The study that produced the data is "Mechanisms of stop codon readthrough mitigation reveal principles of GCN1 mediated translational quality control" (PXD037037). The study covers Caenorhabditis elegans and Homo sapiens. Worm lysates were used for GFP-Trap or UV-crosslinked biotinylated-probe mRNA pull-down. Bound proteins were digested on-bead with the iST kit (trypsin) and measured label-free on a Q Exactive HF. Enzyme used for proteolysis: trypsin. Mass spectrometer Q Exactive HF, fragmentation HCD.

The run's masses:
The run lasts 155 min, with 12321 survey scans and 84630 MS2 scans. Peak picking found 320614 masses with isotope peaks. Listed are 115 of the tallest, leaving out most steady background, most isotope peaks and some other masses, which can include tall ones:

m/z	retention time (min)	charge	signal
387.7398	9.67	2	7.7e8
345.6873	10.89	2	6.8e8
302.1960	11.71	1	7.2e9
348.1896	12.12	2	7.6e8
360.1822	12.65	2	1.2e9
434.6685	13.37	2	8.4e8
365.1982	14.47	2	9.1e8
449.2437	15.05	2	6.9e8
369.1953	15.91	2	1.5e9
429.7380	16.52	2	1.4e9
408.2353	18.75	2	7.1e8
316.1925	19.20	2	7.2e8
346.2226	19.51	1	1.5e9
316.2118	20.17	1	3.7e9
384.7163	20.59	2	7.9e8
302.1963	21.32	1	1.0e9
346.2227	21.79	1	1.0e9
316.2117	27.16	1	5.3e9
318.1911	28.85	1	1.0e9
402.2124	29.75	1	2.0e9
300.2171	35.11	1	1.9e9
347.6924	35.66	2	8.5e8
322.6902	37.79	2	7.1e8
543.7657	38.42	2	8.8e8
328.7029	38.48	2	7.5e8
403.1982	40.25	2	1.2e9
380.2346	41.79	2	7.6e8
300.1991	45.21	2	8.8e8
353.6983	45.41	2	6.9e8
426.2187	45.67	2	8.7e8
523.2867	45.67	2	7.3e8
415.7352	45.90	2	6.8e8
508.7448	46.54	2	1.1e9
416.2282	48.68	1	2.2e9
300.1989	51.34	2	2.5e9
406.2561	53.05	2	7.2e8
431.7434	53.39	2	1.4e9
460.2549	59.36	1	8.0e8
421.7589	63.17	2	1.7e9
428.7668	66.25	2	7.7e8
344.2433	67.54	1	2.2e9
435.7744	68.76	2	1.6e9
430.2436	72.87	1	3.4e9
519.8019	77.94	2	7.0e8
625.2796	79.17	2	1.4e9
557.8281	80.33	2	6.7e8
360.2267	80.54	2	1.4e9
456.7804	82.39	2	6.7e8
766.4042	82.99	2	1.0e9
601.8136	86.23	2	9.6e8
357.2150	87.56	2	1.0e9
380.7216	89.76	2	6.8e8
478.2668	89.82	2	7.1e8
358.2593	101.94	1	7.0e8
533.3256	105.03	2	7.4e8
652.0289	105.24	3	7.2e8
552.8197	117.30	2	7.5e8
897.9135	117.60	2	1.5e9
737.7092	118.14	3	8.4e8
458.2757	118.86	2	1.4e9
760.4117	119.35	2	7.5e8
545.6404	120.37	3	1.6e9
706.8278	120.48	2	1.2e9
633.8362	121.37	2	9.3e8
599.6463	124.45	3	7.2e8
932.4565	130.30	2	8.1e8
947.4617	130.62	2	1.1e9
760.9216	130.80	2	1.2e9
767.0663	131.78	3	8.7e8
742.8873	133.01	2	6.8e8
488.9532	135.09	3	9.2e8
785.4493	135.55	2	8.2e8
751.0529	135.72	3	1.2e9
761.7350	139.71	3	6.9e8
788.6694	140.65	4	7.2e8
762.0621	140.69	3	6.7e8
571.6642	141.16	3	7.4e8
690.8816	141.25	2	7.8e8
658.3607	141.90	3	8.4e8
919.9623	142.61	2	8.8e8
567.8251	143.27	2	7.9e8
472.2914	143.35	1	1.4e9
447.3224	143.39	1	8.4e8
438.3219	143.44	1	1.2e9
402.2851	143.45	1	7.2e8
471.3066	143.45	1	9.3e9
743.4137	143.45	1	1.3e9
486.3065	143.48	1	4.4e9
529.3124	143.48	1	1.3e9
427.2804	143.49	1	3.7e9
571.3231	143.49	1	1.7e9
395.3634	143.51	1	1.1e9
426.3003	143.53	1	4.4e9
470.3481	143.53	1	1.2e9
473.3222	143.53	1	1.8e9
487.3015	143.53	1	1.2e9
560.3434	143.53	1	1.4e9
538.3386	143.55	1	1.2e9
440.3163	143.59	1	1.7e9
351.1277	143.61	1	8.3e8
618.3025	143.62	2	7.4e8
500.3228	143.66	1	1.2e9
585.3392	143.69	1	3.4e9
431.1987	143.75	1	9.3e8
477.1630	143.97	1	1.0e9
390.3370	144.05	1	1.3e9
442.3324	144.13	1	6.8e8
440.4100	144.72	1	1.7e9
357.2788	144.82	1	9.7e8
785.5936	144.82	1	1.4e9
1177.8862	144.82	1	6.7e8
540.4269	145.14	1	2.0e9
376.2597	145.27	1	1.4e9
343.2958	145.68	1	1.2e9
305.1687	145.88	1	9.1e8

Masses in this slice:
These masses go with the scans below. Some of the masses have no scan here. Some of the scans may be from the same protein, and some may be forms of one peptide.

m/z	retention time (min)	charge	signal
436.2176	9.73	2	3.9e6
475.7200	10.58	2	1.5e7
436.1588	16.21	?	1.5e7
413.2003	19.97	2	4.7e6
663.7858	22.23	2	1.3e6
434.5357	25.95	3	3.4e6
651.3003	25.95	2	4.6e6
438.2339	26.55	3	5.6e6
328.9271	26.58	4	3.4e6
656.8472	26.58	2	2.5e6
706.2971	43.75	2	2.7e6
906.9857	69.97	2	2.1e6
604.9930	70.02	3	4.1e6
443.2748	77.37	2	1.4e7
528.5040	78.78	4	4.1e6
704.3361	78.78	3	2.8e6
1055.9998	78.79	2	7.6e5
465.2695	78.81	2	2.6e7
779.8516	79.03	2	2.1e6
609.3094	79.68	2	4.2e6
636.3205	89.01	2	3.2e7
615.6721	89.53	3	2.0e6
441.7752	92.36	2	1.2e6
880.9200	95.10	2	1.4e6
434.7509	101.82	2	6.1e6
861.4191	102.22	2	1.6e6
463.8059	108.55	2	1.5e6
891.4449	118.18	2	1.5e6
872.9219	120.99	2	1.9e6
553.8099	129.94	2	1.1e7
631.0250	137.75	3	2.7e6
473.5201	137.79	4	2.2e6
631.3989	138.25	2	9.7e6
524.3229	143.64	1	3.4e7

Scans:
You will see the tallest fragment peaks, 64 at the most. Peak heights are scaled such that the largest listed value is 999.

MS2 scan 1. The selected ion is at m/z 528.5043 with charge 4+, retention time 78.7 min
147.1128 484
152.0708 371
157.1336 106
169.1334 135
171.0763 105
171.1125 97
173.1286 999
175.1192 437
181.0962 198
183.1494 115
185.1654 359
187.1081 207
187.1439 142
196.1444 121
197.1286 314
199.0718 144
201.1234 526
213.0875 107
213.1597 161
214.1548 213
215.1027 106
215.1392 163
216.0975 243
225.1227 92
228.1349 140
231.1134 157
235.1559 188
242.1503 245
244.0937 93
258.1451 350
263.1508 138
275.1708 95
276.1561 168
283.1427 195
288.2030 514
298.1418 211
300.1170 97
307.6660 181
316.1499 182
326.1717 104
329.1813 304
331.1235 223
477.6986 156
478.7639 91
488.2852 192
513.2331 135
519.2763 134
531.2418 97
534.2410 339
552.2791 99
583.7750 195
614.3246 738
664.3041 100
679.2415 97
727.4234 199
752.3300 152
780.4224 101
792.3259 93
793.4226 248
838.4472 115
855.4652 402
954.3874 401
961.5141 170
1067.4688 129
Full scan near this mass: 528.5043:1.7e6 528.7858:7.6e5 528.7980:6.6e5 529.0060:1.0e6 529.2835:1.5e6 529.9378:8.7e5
Assigned peaks:
147.1128	y1 +K
276.1561	y2 +E
752.3300	y6
954.3874	y8 +SD
477.6986	y8^2
1067.4688	y9 +L
534.2410	y9^2
583.7750	y10^2 +V
216.0975	b2 +SQ
331.1235	b3 +D
531.2418	b5 +VT
258.1451	y2-H2O
199.0718	b2-NH3
513.2331	b5-H2O
298.1418	int(DVT-H2O)
316.1499	int(DVT)
Peptide: SQDVTVDSIVLSDSHHDEK [very high, 99%]

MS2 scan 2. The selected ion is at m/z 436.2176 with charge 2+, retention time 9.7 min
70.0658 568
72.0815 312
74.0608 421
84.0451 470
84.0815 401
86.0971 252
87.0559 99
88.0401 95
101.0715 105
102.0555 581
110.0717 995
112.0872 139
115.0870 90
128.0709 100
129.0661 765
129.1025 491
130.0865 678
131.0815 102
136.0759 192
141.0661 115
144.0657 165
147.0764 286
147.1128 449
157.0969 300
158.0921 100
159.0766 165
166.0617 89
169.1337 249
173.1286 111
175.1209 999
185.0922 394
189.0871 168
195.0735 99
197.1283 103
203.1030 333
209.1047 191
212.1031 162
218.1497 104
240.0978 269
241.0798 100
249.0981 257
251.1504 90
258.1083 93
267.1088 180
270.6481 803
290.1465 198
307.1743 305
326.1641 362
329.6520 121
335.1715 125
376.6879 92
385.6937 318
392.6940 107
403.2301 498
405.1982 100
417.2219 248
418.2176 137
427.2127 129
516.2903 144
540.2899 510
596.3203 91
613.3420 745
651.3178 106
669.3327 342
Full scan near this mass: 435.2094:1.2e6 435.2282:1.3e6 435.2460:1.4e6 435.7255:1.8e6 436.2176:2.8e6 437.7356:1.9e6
Assigned peaks:
175.1209	y1 +R
290.1465	y2 +D
403.2301	y3 +L
540.2899	y4 +H
270.6481	y4^2
669.3327	y5 +E
335.1715	y5^2
385.6937	y6^2 +T
203.1030	b2 +TT
158.0921	y1-NH3
651.3178	y5-H2O
326.1641	y5-H2O^2
376.6879	y6-H2O^2
185.0922	b2-H2O
74.0608	a1
427.2127	precursor-H2O^2
84.0451	immonium E-H2O
86.0971	immonium L/I
88.0401	immonium D
102.0555	immonium E
110.0717	immonium H
112.0872	immonium R-NH3
Peptide: TTEHLDR [very high, 99%]

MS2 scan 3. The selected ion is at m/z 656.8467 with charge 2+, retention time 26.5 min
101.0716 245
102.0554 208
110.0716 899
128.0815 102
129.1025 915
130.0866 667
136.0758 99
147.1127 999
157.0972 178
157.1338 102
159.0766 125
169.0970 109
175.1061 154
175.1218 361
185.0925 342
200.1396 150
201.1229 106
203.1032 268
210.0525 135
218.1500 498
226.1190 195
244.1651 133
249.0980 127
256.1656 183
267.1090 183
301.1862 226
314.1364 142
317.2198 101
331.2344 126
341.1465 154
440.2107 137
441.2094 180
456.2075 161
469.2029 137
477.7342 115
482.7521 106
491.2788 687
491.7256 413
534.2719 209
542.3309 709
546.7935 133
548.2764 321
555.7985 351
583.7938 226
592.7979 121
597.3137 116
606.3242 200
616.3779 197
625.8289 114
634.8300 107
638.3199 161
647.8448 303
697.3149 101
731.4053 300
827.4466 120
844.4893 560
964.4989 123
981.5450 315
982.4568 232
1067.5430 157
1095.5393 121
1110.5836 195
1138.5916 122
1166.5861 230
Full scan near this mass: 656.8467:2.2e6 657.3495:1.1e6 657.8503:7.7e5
Against scan 2, the neutral mass is about 441.26 Da heavier. The peaks in common include that scan's b2. Shifted by that mass, divided by the ion's charge: scan 2's y1 to 616.3779 (y5 here), y2 to 731.4053 (y6 here), y3 to 844.4893 (y7 here), y4 to 981.5450 (y8 here), y4^2 to 491.2788 (y8^2 here).
Assigned peaks:
147.1127	y1 +K
218.1500	y2 +A
331.2344	y3 +L
616.3779	y5 +RE
731.4053	y6 +D
844.4893	y7 +L
981.5450	y8 +H
491.2788	y8^2
1110.5836	y9 +E
555.7985	y9^2
606.3242	y10^2 +T
203.1032	b2 +TT
469.2029	b4 +EH
697.3149	b6 +LD
982.4568	b8 +RE
491.7256	b8^2
1095.5393	b9 +L
548.2764	b9^2
1166.5861	b10 +A
583.7938	b10^2
129.1025	y1-H2O
130.0866	y1-NH3
200.1396	y2-H2O
201.1229	y2-NH3
546.7935	y9-H2O^2
597.3137	y10-H2O^2
185.0925	b2-H2O
314.1364	b3-H2O
175.1061	a2
441.2094	a4
1067.5430	a9
1138.5916	a10
647.8448	precursor-H2O^2
249.0980	int(EH-H2O)
267.1090	int(EH)
102.0554	immonium E
110.0716	immonium H
Peptide: TTEHLDRELAK [very high, 99%]

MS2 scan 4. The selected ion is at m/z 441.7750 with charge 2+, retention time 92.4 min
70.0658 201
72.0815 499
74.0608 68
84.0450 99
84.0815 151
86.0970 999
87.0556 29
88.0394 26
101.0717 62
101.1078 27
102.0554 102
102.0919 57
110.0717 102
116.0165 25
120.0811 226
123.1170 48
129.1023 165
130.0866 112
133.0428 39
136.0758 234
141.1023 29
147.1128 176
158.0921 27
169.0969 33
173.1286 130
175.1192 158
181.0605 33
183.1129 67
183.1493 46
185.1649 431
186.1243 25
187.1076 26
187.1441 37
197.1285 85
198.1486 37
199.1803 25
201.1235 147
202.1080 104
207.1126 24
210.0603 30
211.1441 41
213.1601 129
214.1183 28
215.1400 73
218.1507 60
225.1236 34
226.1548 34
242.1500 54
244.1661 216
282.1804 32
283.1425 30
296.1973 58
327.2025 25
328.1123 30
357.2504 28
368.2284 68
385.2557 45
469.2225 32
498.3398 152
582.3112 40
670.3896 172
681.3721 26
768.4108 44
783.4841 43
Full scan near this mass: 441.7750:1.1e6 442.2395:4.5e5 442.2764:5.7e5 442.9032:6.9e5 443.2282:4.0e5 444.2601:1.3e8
Assigned peaks:
175.1192	y1 +R
385.2557	y3 +PL
498.3398	y4 +I
670.3896	y6 +GD
213.1601	b2 +VL
158.0921	y1-NH3
368.2284	y3-NH3
185.1649	a2
183.1493	int(IP-CO)
211.1441	int(IP)
70.0658	immonium P
72.0815	immonium V
86.0970	immonium L/I
88.0394	immonium D
Peptide: VLGDIPLR [high, 95%]

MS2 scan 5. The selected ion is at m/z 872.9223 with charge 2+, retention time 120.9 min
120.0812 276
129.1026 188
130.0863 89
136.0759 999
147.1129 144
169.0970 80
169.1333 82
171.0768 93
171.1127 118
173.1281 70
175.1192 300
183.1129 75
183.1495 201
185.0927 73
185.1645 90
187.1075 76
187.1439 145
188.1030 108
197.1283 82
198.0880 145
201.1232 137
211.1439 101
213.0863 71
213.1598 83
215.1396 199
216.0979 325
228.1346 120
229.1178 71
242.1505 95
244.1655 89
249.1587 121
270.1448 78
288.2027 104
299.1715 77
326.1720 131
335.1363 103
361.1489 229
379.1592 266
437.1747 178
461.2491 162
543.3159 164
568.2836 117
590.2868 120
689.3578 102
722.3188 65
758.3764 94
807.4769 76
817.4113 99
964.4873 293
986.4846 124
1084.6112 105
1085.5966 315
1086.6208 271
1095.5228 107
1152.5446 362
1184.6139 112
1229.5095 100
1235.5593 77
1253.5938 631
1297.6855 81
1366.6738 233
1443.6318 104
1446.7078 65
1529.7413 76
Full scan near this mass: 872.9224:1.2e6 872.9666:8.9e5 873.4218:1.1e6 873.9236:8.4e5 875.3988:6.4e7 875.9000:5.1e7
Assigned peaks:
175.1192	y1 +R
461.2491	y5
590.2868	y6 +E
689.3578	y7 +V
817.4113	y8 +Q
964.4873	y9 +F
1095.5228	y10 +M
1152.5446	y11 +G
1253.5938	y12 +T
1366.6738	y13 +I
1529.7413	y14 +Y
216.0979	b2 +NT
379.1592	b3 +Y
198.0880	b2-H2O
361.1489	b3-H2O
188.1030	a2
187.1439	int(IT-CO)
197.1283	int(IT-H2O)
201.1232	int(VE-CO)
215.1396	int(IT)
228.1346	int(QV)
229.1178	int(VE)
120.0812	immonium F
136.0759	immonium Y
Peptide: NTYITGMFQVEGGTAR [very high, 99%]

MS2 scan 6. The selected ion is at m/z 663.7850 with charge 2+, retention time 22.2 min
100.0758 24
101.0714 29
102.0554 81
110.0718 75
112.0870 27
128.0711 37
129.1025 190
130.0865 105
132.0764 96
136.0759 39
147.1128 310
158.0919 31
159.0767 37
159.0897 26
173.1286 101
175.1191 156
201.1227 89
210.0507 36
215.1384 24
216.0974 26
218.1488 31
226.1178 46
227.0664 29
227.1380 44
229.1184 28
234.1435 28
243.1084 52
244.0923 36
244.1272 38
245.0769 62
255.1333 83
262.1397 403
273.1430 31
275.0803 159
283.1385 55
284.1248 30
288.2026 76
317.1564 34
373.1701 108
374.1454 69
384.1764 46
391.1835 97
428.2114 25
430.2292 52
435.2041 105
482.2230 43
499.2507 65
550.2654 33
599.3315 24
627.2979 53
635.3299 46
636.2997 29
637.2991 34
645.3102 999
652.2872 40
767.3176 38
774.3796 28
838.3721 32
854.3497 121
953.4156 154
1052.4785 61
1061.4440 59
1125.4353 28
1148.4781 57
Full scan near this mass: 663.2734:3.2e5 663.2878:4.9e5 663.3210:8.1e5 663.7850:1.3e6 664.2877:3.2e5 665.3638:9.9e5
Assigned peaks:
175.1191	y1 +R
652.2872	y6
767.3176	y7 +D
854.3497	y8 +S
953.4156	y9 +V
1052.4785	y10 +V
275.0803	b2 +NC[+57.0215]
374.1454	b3 +V
158.0919	y1-NH3
102.0554	immonium E
112.0870	immonium R-NH3
Peptide: NC[+57.0215]VVSDESSSSR [very high, 99%]

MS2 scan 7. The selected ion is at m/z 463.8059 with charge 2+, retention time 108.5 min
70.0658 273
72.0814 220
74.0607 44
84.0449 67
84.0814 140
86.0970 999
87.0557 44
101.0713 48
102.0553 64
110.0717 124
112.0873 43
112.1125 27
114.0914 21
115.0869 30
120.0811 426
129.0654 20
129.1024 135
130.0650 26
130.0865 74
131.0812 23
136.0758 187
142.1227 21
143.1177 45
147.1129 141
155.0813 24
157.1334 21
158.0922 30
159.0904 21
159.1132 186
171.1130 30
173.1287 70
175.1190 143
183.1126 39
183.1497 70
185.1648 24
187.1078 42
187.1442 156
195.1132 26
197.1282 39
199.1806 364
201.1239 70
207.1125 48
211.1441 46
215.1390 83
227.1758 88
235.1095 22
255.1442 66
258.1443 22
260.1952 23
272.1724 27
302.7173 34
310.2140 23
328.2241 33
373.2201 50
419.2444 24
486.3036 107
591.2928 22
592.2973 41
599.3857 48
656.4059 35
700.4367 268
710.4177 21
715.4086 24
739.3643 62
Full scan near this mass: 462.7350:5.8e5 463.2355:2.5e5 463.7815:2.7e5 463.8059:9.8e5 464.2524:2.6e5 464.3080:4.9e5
Assigned peaks:
175.1190	y1 +R
272.1724	y2 +P
373.2201	y3 +T
486.3036	y4 +L
599.3857	y5 +L
700.4367	y6 +T
227.1758	b2 +LI
328.2241	b3 +T
158.0922	y1-NH3
255.1442	y2-NH3
310.2140	b3-H2O
199.1806	a2
187.1442	int(IT-CO)
197.1282	int(IT-H2O)
215.1390	int(IT)
70.0658	immonium P
74.0607	immonium T
86.0970	immonium L/I
112.0873	immonium R-NH3
Peptide: LITLLTPR [very high, 99%]

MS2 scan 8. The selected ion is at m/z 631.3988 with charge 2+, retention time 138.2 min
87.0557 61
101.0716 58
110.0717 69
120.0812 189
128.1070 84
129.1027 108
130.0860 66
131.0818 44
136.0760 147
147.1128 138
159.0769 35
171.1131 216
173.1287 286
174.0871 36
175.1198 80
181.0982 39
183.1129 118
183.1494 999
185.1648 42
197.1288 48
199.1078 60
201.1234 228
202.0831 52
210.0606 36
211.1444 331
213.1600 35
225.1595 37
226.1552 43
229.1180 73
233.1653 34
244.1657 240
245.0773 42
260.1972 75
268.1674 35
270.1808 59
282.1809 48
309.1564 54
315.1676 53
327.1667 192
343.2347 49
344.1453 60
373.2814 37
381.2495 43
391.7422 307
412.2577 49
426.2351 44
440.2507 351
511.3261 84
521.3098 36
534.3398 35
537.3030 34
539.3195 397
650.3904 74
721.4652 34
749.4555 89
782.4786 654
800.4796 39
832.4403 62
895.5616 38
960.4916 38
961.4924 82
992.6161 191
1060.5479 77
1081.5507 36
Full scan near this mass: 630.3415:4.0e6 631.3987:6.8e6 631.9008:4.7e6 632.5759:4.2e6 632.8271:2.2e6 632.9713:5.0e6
Assigned peaks:
147.1128	y1 +K
244.1657	y2 +P
343.2347	y3 +V
782.4786	y7
391.7422	y7^2
895.5616	y8 +I
992.6161	y9 +P
171.1131	b2 +LG
270.1808	b3 +V
129.1027	y1-H2O
130.0860	y1-NH3
226.1552	y2-H2O
309.1564	int(PTQ-H2O)
327.1667	int(PTQ)
440.2507	int(IPTQ)
537.3030	int(PIPTQ)
539.3195	int(PTQIV)
650.3904	int(PIPTQI)
101.0716	immonium Q
Peptide: LGVPIPTQIVPK [very high, 99%]

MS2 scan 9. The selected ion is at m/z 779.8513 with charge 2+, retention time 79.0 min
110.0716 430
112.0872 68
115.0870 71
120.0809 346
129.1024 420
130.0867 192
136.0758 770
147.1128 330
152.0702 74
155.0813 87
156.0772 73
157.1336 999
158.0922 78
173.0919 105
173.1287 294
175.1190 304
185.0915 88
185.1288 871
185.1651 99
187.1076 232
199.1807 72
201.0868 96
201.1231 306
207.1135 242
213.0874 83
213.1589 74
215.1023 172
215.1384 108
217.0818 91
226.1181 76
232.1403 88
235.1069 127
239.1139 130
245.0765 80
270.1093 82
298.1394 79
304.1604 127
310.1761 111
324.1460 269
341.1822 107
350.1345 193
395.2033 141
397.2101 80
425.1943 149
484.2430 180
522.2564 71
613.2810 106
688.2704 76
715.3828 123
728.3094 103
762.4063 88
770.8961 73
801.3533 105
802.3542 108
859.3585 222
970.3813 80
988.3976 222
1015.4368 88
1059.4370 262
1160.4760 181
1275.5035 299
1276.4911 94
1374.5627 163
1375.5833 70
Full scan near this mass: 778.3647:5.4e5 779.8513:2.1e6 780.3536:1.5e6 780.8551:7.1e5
Assigned peaks:
147.1128	y1 +K
310.1761	y2 +Y
397.2101	y3 +S
484.2430	y4 +S
613.2810	y5 +E
728.3094	y6 +D
859.3585	y7 +M
988.3976	y8 +E
1059.4370	y9 +A
1160.4760	y10 +T
1275.5035	y11 +D
1374.5627	y12 +V
185.1288	b2 +AI
129.1024	y1-H2O
130.0867	y1-NH3
970.3813	y8-H2O
157.1336	a2
155.0813	int(TA-H2O)
173.0919	int(TA)
185.1651	int(IV-CO)
187.1076	int(VD-CO)
201.0868	int(AE)
213.1589	int(IV)
215.1023	int(VD)
217.0818	int(DT)
245.0765	int(DE)
136.0758	immonium Y
Peptide: AIVDTAEMDESSYK [very high, 99%]

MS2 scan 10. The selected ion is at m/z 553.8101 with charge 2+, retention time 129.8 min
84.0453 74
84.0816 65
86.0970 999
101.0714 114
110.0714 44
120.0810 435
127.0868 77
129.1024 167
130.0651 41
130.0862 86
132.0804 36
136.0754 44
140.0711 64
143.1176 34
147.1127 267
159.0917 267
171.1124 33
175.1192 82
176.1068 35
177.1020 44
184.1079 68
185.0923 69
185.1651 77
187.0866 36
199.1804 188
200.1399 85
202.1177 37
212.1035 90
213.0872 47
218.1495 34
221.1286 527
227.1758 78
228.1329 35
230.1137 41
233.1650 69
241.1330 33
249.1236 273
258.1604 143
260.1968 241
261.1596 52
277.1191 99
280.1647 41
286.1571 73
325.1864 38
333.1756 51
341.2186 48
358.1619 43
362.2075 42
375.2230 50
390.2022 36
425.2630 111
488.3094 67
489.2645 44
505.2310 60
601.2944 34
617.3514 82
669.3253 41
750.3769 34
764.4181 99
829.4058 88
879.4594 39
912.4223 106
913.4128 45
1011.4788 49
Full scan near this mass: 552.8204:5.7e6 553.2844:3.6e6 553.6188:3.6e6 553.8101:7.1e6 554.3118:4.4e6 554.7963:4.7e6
Assigned peaks:
147.1127	y1 +K
260.1968	y2 +I
375.2230	y3 +D
488.3094	y4 +L
617.3514	y5 +E
764.4181	y6 +F
230.1137	b2 +QT
129.1024	y1-H2O
130.0862	y1-NH3
212.1035	b2-H2O
213.0872	b2-NH3
325.1864	b3-H2O
601.2944	b5-H2O
829.4058	b7-H2O
101.0714	a1
202.1177	a2
233.1650	int(LF-CO)
261.1596	int(LF)
277.1191	int(FE)
358.1619	int(ELD)
390.2022	int(LFE)
505.2310	int(FELD)
84.0453	immonium E-H2O
84.0816	immonium K-NH3
86.0970	immonium L/I
120.0810	immonium F
Peptide: QTLFELDIK [very high, 99%]
Probable second peptide in the scan: TFLVWVNEEDHLR/3 at m/z 553.28, with y1 175.1192, b2 249.1236, b3 362.2075, y3 425.2630, y7 912.4223, y8 1011.4788

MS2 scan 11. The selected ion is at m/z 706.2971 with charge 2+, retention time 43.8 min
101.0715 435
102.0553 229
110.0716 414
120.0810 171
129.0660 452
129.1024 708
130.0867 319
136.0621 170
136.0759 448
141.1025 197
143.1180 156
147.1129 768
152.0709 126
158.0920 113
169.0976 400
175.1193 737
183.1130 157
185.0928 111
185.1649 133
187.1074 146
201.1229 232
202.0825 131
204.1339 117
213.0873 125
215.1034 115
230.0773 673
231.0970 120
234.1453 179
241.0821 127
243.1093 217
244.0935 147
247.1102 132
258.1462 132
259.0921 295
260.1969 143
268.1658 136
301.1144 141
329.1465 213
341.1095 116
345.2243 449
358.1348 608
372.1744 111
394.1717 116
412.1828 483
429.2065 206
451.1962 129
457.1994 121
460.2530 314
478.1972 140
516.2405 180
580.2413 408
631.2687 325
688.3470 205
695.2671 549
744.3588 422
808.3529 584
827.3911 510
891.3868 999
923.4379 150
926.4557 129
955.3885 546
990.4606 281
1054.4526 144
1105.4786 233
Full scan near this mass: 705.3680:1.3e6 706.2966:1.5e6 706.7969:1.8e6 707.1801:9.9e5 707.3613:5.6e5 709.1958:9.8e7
Assigned peaks:
175.1193	y1 +R
451.1962	y3 +M[+15.9949]E
580.2413	y4 +E
695.2671	y5 +D
808.3529	y6 +L
955.3885	y7 +M[+15.9949]
478.1972	y7^2
1054.4526	y8 +V
129.0660	b2 +GA
243.1093	b3 +N
358.1348	b4 +D
457.1994	b5 +V
158.0920	y1-NH3
516.2405	y4-CH4SO
631.2687	y5-CH4SO
891.3868	y7-CH4SO
990.4606	y8-CH4SO
1105.4786	y9-CH4SO
341.1095	b4-NH3
101.0715	a2
429.2065	a5
301.1144	int(AND)
329.1465	int(NDV)
102.0553	immonium E
Peptide: GANDVM[+15.9949]LDEM[+15.9949]ER [very high, 99%]

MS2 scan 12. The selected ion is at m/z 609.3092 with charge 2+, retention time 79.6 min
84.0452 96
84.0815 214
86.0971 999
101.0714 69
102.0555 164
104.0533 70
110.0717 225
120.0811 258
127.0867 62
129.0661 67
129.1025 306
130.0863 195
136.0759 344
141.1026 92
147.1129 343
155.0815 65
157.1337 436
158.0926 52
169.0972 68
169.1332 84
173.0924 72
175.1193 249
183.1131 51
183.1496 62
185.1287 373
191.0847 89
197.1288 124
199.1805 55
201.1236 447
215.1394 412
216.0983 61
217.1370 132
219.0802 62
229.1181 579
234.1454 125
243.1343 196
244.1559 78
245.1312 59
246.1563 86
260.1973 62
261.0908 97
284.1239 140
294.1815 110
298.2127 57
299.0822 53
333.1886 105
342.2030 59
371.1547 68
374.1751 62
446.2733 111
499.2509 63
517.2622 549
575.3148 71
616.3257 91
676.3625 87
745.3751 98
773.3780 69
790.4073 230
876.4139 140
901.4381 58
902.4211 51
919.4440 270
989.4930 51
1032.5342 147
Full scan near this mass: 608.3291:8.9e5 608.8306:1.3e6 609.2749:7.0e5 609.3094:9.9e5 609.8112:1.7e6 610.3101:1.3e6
Assigned peaks:
147.1129	y1 +K
234.1454	y2 +S
517.2622	y5 +PAD
616.3257	y6 +V
745.3751	y7 +E
876.4139	y8 +M
989.4930	y9 +I
229.1181	b2 +VE
342.2030	b3 +I
129.1025	y1-H2O
130.0863	y1-NH3
499.2509	y5-H2O
201.1236	a2
284.1239	int(PAD)
371.1547	int(PADS)
374.1751	int(EIM)
84.0452	immonium E-H2O
84.0815	immonium K-NH3
86.0971	immonium L/I
102.0555	immonium E
104.0533	immonium M
Peptide: VEIMEVPADSK [very high, 99%]

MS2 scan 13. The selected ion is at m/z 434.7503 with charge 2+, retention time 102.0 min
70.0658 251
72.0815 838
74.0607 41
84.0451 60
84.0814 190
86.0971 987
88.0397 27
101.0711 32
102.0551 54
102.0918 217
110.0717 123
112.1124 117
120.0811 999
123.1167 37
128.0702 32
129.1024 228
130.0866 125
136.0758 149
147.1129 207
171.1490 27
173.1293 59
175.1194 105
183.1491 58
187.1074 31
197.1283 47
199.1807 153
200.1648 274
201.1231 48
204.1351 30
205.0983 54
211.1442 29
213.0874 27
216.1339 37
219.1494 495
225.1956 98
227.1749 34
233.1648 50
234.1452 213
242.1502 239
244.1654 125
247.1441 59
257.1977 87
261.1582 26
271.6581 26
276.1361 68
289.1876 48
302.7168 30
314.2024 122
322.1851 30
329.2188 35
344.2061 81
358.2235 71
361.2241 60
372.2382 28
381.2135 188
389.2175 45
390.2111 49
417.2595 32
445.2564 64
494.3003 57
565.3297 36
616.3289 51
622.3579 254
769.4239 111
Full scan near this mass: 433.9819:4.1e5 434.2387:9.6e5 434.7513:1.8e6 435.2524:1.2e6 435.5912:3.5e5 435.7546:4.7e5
Assigned peaks:
147.1129	y1 +K
234.1452	y2 +S
381.2135	y3 +F
494.3003	y4 +L
565.3297	y5 +A
622.3579	y6 +G
769.4239	y7 +F
247.1441	b2 +VF
129.1024	y1-H2O
130.0866	y1-NH3
216.1339	y2-H2O
219.1494	a2
205.0983	int(FG)
233.1648	int(LF-CO)
242.1502	int(GAL)
261.1582	int(LF)
276.1361	int(FGA)
389.2175	int(FGAL)
72.0815	immonium V
84.0814	immonium K-NH3
86.0971	immonium L/I
120.0811	immonium F
Peptide: VFGALFSK [very high, 99%]

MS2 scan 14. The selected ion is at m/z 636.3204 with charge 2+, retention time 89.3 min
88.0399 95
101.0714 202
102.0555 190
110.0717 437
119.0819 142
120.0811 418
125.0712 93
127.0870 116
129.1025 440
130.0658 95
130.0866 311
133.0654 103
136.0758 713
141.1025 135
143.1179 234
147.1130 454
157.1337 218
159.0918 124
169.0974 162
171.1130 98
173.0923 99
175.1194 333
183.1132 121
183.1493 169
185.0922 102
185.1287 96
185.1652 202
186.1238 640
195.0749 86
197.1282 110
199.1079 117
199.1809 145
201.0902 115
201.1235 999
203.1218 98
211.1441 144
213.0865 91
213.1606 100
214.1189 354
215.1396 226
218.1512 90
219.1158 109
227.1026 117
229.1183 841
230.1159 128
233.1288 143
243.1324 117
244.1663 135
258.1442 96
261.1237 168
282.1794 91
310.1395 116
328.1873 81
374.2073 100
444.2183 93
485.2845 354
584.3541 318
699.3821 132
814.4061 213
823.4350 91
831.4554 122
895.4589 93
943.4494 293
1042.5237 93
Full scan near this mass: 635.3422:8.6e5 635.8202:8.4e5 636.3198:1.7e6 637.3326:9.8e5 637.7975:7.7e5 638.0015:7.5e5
Assigned peaks:
147.1130	y1 +K
895.4589	y7
214.1189	b2 +NV
129.1025	y1-H2O
130.0866	y1-NH3
831.4554	b7-H2O
186.1238	a2
374.2073	int(PYL)
102.0555	immonium E
136.0758	immonium Y
Peptide: NVYPYLVEM[+15.9949]K [very low, 25%]

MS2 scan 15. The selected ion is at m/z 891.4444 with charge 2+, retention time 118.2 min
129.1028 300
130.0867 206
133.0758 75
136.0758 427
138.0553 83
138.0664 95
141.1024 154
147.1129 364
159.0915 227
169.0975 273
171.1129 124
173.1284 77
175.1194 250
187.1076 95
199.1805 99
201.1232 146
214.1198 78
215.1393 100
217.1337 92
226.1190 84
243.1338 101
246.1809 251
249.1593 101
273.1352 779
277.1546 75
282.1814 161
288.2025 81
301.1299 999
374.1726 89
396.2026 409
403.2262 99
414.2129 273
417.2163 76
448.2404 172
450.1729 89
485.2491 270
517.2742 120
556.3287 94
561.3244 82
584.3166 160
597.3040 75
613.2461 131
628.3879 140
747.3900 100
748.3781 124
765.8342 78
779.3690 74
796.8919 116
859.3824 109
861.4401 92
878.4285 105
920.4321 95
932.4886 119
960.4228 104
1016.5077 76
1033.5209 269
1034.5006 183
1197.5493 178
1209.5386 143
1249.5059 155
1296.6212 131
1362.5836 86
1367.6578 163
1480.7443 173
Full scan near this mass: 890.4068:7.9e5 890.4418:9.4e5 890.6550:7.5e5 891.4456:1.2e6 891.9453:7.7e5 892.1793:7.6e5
Assigned peaks:
147.1129	y1 +K
246.1809	y2 +V
448.2404	y4 +SD
561.3244	y5 +I
861.4401	y7 +NW
301.1299	b2 +HY
414.2129	b3 +I
485.2491	b4 +A
584.3166	b5 +V
747.3900	b6 +Y
129.1028	y1-H2O
130.0867	y1-NH3
396.2026	b3-H2O
273.1352	a2
171.1129	int(AV)
173.1284	int(IS-CO)
201.1232	int(IS)
249.1593	int(YI-CO)
277.1546	int(YI)
136.0758	immonium Y
159.0915	immonium W
Peptide: HYIAVYGDNWISDVK at M+2 [low, 60%]; else HYIAVYGDN[+0.9840]WISDVK at M+1 [low, 40%]
A deamidated peptide is hard to tell from a heavier isotope of the unmodified one.

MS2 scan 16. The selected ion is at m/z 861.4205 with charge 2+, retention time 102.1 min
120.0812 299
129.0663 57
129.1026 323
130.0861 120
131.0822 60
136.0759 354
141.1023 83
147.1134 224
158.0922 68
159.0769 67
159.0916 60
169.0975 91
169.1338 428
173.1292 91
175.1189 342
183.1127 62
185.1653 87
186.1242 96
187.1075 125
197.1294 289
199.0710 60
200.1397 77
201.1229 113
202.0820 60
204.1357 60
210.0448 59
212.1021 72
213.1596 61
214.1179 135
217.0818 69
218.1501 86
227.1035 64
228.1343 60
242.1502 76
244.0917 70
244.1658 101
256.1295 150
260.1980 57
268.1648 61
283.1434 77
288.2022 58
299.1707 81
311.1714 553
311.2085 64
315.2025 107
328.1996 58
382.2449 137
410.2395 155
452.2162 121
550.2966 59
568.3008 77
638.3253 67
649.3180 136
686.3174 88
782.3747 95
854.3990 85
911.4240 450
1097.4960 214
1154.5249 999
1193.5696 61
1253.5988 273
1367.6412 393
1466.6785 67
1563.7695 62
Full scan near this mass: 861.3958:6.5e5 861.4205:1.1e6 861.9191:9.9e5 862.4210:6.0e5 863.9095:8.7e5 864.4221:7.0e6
Assigned peaks:
175.1189	y1 +R
638.3253	y5
854.3990	y7 +SE
911.4240	y8 +G
1097.4960	y9 +W
1154.5249	y10 +G
1253.5988	y11 +V
1367.6412	y12 +N
1466.6785	y13 +V
1563.7695	y14 +P
782.3747	y14^2
159.0769	b2 +SA
256.1295	b3 +P
568.3008	b6 +VNV
158.0922	y1-NH3
452.2162	b5-NH3
550.2966	b6-H2O
131.0822	a2
228.1343	a3
141.1023	int(AP-CO)
169.0975	int(AP)
169.1338	int(PV-CO)
186.1242	int(VN-CO)
197.1294	int(PV)
199.0710	int(SE-H2O)
214.1179	int(VN)
217.0818	int(SE)
268.1648	int(APV)
311.1714	int(PVN)
410.2395	int(PVNV)
120.0812	immonium F
159.0916	immonium W
Peptide: SAPVNVGWGSESTQFR [very high, 99%]

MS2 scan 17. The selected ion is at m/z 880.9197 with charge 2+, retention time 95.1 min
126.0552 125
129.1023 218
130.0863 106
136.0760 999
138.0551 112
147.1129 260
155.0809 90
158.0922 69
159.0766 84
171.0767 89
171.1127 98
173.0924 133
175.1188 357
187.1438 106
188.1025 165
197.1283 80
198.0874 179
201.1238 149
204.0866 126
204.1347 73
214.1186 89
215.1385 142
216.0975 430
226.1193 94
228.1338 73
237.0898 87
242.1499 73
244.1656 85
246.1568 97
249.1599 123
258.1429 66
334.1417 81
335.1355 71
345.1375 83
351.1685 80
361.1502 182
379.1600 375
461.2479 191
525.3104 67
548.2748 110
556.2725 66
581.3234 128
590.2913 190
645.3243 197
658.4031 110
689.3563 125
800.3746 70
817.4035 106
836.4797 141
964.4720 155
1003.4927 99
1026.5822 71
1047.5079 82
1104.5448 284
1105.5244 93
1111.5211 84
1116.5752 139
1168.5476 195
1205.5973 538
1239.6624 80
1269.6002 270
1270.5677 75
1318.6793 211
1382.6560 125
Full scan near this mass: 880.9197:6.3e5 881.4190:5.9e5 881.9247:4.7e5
Against scan 5, this peptide measures about 15.99 Da heavier. Recurring here: scan 5's b2, b3, y1, y5, y6, y7, y8 and y9. Moved by the same mass: scan 5's y10 to 1111.5211, y11 to 1168.5476, y12 to 1269.6002, y13 to 1382.6560.
Assigned peaks:
175.1188	y1 +R
246.1568	y2 +A
461.2479	y5 +GGT
590.2913	y6 +E
689.3563	y7 +V
817.4035	y8 +Q
964.4720	y9 +F
1111.5211	y10 +M[+15.9949]
556.2725	y10^2
1168.5476	y11 +G
1269.6002	y12 +T
1382.6560	y13 +I
216.0975	b2 +NT
379.1600	b3 +Y
158.0922	y1-NH3
800.3746	y8-NH3
1104.5448	y11-CH4SO
1205.5973	y12-CH4SO
1318.6793	y13-CH4SO
198.0874	b2-H2O
361.1502	b3-H2O
188.1025	a2
351.1685	a3
155.0809	int(TA-H2O)
159.0766	int(TG)
173.0924	int(TA)
187.1438	int(IT-CO)
197.1283	int(IT-H2O)
215.1385	int(IT)
228.1338	int(QV)
345.1375	int(EGGT)
136.0760	immonium Y
Peptide: NTYITGM[+15.9949]FQVEGGTAR [very high, 99%]

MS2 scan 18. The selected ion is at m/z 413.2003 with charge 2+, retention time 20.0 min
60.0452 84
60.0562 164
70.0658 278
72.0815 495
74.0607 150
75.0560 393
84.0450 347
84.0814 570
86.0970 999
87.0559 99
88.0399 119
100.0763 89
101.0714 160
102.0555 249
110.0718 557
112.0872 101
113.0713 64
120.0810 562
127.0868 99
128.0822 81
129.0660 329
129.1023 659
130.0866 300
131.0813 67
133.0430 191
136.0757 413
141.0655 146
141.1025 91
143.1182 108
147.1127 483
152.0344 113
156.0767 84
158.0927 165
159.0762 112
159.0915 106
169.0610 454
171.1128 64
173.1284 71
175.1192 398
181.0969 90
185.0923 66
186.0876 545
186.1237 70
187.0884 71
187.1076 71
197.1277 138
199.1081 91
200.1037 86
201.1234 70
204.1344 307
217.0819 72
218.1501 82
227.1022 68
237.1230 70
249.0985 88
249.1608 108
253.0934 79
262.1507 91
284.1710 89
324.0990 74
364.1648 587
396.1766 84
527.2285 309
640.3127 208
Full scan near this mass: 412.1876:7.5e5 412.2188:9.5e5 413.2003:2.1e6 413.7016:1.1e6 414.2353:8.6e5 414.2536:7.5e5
Assigned peaks:
147.1127	y1 +K
204.1344	y2 +G
364.1648	y3 +C[+57.0215]
527.2285	y4 +Y
640.3127	y5 +L
186.0876	b2 +GQ
129.1023	y1-H2O
130.0866	y1-NH3
186.1237	y2-H2O
187.1076	y2-NH3
169.0610	b2-NH3
158.0927	a2
84.0450	immonium Q-NH3
84.0814	immonium K-NH3
86.0970	immonium L/I
101.0714	immonium Q
133.0430	immonium C(cam)
136.0757	immonium Y
Peptide: GQLYC[+57.0215]GK [very high, 99%]

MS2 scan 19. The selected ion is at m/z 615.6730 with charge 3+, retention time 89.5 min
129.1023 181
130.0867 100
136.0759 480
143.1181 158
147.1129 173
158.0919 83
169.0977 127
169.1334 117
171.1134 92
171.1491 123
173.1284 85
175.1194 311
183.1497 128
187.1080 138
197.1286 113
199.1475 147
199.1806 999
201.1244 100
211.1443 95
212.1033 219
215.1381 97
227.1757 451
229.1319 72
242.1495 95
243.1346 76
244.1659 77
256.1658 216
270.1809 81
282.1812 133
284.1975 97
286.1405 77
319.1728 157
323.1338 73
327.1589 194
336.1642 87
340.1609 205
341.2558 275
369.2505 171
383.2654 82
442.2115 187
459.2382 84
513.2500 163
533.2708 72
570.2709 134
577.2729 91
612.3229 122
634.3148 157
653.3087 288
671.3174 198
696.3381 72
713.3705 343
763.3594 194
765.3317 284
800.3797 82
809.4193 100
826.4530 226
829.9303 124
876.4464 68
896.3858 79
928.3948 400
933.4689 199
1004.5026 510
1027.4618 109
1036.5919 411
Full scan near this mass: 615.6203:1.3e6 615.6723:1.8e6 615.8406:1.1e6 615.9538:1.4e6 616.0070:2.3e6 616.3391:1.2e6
Assigned peaks:
175.1194	y1 +R
513.2500	y4 +SNH
612.3229	y5 +V
713.3705	y6 +T
826.4530	y7 +I
1036.5919	y9 +PL
227.1757	b2 +IL
809.4193	b7
158.0919	y1-NH3
696.3381	y6-NH3
199.1806	a2
340.1609	int(PNQ)
Peptide: ILENPNQPLITVSNHR [high, 90%]

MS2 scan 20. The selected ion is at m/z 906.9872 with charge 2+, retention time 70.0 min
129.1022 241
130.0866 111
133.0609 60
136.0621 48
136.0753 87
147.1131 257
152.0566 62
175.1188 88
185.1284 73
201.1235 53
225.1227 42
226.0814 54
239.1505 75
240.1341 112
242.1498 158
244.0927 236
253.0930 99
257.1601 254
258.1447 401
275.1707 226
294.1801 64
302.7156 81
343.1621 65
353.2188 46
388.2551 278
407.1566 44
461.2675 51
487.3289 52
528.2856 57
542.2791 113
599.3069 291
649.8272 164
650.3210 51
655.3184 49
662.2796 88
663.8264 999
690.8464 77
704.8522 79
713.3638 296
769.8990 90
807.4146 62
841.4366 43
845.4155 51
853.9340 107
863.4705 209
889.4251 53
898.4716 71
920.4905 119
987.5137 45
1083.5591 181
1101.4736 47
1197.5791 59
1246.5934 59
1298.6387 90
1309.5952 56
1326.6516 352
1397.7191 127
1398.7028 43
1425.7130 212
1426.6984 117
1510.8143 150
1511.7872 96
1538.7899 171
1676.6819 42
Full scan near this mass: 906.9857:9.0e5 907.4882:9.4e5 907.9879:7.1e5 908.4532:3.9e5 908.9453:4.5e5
Assigned peaks:
147.1131	y1 +K
275.1707	y2 +Q
388.2551	y3 +L
487.3289	y4 +V
185.1284	b2 +AL
807.4146	b7
920.4905	b8 +L
1083.5591	b9 +Y
542.2791	b9^2
1197.5791	b10 +N
599.3069	b10^2
1326.6516	b11 +E
663.8264	b11^2
1425.7130	b12 +V
713.3638	b12^2
1538.7899	b13 +L
769.8990	b13^2
129.1022	y1-H2O
130.0866	y1-NH3
257.1601	y2-H2O
258.1447	y2-NH3
1309.5952	b11-NH3
655.3184	b11-NH3^2
704.8522	b12-NH3^2
1397.7191	a12
898.4716	precursor-NH3^2
226.0814	int(NE-H2O)
242.1498	int(LQ)
244.0927	int(NE)
343.1621	int(NEV)
407.1566	int(YNE)
136.0753	immonium Y
Peptide: ALAHREELYNEVLQK [very high, 99%]

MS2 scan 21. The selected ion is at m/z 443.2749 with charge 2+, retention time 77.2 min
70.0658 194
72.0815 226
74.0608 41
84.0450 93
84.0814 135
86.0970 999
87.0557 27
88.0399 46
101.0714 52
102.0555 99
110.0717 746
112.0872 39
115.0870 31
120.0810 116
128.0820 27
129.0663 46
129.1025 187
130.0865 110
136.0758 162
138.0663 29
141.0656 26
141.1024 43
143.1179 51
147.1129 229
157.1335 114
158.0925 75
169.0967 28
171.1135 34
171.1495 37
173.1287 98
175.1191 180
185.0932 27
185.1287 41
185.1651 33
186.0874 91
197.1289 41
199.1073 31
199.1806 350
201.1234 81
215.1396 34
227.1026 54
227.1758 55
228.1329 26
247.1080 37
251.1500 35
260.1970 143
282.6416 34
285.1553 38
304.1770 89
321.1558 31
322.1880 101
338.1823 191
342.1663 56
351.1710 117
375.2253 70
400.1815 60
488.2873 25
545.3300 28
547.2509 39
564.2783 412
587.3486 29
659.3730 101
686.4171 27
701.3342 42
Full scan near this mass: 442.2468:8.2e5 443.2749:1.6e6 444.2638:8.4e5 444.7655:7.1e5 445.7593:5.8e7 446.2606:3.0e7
Assigned peaks:
147.1129	y1 +K
260.1970	y2 +L
375.2253	y3 +D
545.3300	y5 +AV
659.3730	y6 +N
227.1758	b2 +LI
129.1025	y1-H2O
130.0865	y1-NH3
199.1806	a2
285.1553	int(NAV)
400.1815	int(NAVD)
72.0815	immonium V
84.0814	immonium K-NH3
86.0970	immonium L/I
87.0557	immonium N
88.0399	immonium D
Peptide: LINAVDLK [very high, 98%]

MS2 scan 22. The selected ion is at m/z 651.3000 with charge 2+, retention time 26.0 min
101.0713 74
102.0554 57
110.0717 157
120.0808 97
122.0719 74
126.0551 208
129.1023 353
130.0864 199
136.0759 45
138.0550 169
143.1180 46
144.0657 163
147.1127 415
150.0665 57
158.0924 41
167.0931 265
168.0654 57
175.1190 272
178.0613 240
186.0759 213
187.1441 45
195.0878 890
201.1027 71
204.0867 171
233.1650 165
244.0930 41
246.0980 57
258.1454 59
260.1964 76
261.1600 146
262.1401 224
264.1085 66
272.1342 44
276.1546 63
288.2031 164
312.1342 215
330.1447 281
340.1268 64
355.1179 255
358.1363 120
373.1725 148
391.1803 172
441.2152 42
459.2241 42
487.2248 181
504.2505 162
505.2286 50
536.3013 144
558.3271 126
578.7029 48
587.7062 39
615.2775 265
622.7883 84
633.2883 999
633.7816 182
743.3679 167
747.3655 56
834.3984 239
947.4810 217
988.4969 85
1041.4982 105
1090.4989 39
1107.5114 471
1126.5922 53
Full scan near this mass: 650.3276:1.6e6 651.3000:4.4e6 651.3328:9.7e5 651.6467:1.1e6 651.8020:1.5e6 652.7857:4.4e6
Assigned peaks:
175.1190	y1 +R
288.2031	y2 +I
747.3655	y6
834.3984	y7 +S
947.4810	y8 +L
1107.5114	y9 +C[+57.0215]
622.7883	y10^2 +H
195.0878	b2 +GH
355.1179	b3 +C[+57.0215]
158.0924	y1-NH3
167.0931	a2
102.0554	immonium E
110.0717	immonium H
Peptide: GHC[+57.0215]LSNSEEIR [very high, 99%]

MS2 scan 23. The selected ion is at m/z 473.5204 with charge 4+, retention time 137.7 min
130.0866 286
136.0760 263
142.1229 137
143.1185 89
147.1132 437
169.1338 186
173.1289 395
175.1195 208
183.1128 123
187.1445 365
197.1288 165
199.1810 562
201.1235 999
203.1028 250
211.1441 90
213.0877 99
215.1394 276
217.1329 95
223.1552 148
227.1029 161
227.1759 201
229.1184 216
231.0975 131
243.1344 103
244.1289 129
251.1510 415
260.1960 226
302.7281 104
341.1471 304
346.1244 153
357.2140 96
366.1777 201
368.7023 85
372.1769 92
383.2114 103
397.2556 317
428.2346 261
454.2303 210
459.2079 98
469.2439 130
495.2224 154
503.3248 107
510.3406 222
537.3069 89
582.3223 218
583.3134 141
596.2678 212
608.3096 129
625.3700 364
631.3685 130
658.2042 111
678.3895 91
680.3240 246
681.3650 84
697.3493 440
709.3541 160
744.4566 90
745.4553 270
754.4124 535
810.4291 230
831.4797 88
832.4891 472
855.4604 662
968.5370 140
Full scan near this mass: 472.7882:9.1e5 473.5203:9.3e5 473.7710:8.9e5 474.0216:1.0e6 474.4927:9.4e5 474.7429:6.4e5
Assigned peaks:
147.1132	y1 +K
260.1960	y2 +L
397.2556	y3 +H
510.3406	y4 +L
625.3700	y5 +D
754.4124	y6 +E
855.4604	y7 +T
428.2346	y7^2
968.5370	y8 +L
229.1184	b2 +DL
357.2140	b3 +K
583.3134	b5 +PE
697.3493	b6 +N
810.4291	b7 +L
582.3223	b15^3
130.0866	y1-NH3
368.7023	y6-H2O^2
680.3240	b6-NH3
201.1235	a2
187.1445	int(LT-CO)
197.1288	int(LT-H2O)
199.1810	int(LL-CO)
203.1028	int(TE-CO)
213.0877	int(TE-H2O)
215.1394	int(LT)
223.1552	int(LH-CO)
227.1029	int(PE)
227.1759	int(LL)
231.0975	int(TE)
251.1510	int(LH)
341.1471	int(PEN)
346.1244	int(TED)
366.1777	int(DLH)
454.2303	int(PENL)
459.2079	int(LTED)
469.2439	int(KPEN)
495.2224	int(EDLH)
Peptide: DLKPENLLLTEDLHLK [very high, 99%]

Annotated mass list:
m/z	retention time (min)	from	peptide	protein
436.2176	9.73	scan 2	TTEHLDR	mars-1
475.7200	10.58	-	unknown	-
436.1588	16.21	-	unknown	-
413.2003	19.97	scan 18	GQLYC[+57.0215]GK	ttr-48
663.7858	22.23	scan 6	NC[+57.0215]VVSDESSSSR	pig-1
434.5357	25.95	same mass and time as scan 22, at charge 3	GHC[+57.0215]LSNSEEIR	ubh-4
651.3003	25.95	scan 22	GHC[+57.0215]LSNSEEIR	ubh-4
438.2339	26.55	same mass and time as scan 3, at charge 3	TTEHLDRELAK	mars-1
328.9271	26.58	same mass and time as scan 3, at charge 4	TTEHLDRELAK	mars-1
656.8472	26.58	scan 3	TTEHLDRELAK	mars-1
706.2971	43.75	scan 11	GANDVM[+15.9949]LDEM[+15.9949]ER	cct-1
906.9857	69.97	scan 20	ALAHREELYNEVLQK	dnj-16
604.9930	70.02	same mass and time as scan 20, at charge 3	ALAHREELYNEVLQK	dnj-16
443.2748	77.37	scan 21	LINAVDLK	mars-1
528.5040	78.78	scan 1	SQDVTVDSIVLSDSHHDEK	Transmembrane protein 53 (Q9TZH8)
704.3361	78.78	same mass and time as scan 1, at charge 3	SQDVTVDSIVLSDSHHDEK	Transmembrane protein 53 (Q9TZH8)
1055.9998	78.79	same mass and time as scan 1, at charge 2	SQDVTVDSIVLSDSHHDEK	Transmembrane protein 53 (Q9TZH8)
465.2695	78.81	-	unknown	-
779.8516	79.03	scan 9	AIVDTAEMDESSYK	Saposin B-type domain-containing protein (A5Z2U9)
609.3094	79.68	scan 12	VEIMEVPADSK	mars-1
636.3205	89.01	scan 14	NVYPYLVEM[+15.9949]K (only a guess)	Saposin B-type domain-containing protein (A5Z2U9), if the peptide is right
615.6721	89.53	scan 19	ILENPNQPLITVSNHR	acl-3
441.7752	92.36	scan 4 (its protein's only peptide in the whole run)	VLGDIPLR	madd-3 (rests on one peptide)
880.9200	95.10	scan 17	NTYITGM[+15.9949]FQVEGGTAR	ttr-48
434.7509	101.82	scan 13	VFGALFSK	dnj-16
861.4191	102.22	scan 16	SAPVNVGWGSESTQFR	elpc-1
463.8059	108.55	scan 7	LITLLTPR	pig-1
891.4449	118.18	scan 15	HYIAVYGDNWISDVK at M+2 (uncertain)	dnj-16
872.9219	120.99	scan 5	NTYITGMFQVEGGTAR	ttr-48
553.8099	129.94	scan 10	QTLFELDIK	ubh-4
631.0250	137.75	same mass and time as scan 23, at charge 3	DLKPENLLLTEDLHLK	pig-1
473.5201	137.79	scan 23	DLKPENLLLTEDLHLK	pig-1
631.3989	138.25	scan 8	LGVPIPTQIVPK	dnj-16
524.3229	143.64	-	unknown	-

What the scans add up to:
- Scans 2, 3, 12 and 21: 4 peptides of Methionine--tRNA ligase, cytoplasmic (mars-1, Q20970). These scans cover residues 195-202, 232-242 and 841-851 of its 917 residues.
- Scans 5, 17 and 18: 2 peptides of Transthyretin-like family protein (ttr-48, Q23378). These scans cover residues 37-43 and 73-88 of its 164 residues.
- Scans 6, 7 and 23: 3 peptides of Maternal embryonic leucine zipper kinase (pig-1, U4PR86). These scans cover residues 132-147, 394-405 and 593-600 of its 706 residues.
- Scans 8, 13, 15 and 20: 4 peptides of J domain-containing protein (dnj-16, C1P627). These scans cover residues 121-140, 280-294 and 358-372 of its 395 residues.
- Scans 10 and 22: 2 peptides of Ubiquitin carboxyl-terminal hydrolase ubh-4 (ubh-4, Q09444). These scans cover residues 122-132 and 141-149 of its 321 residues.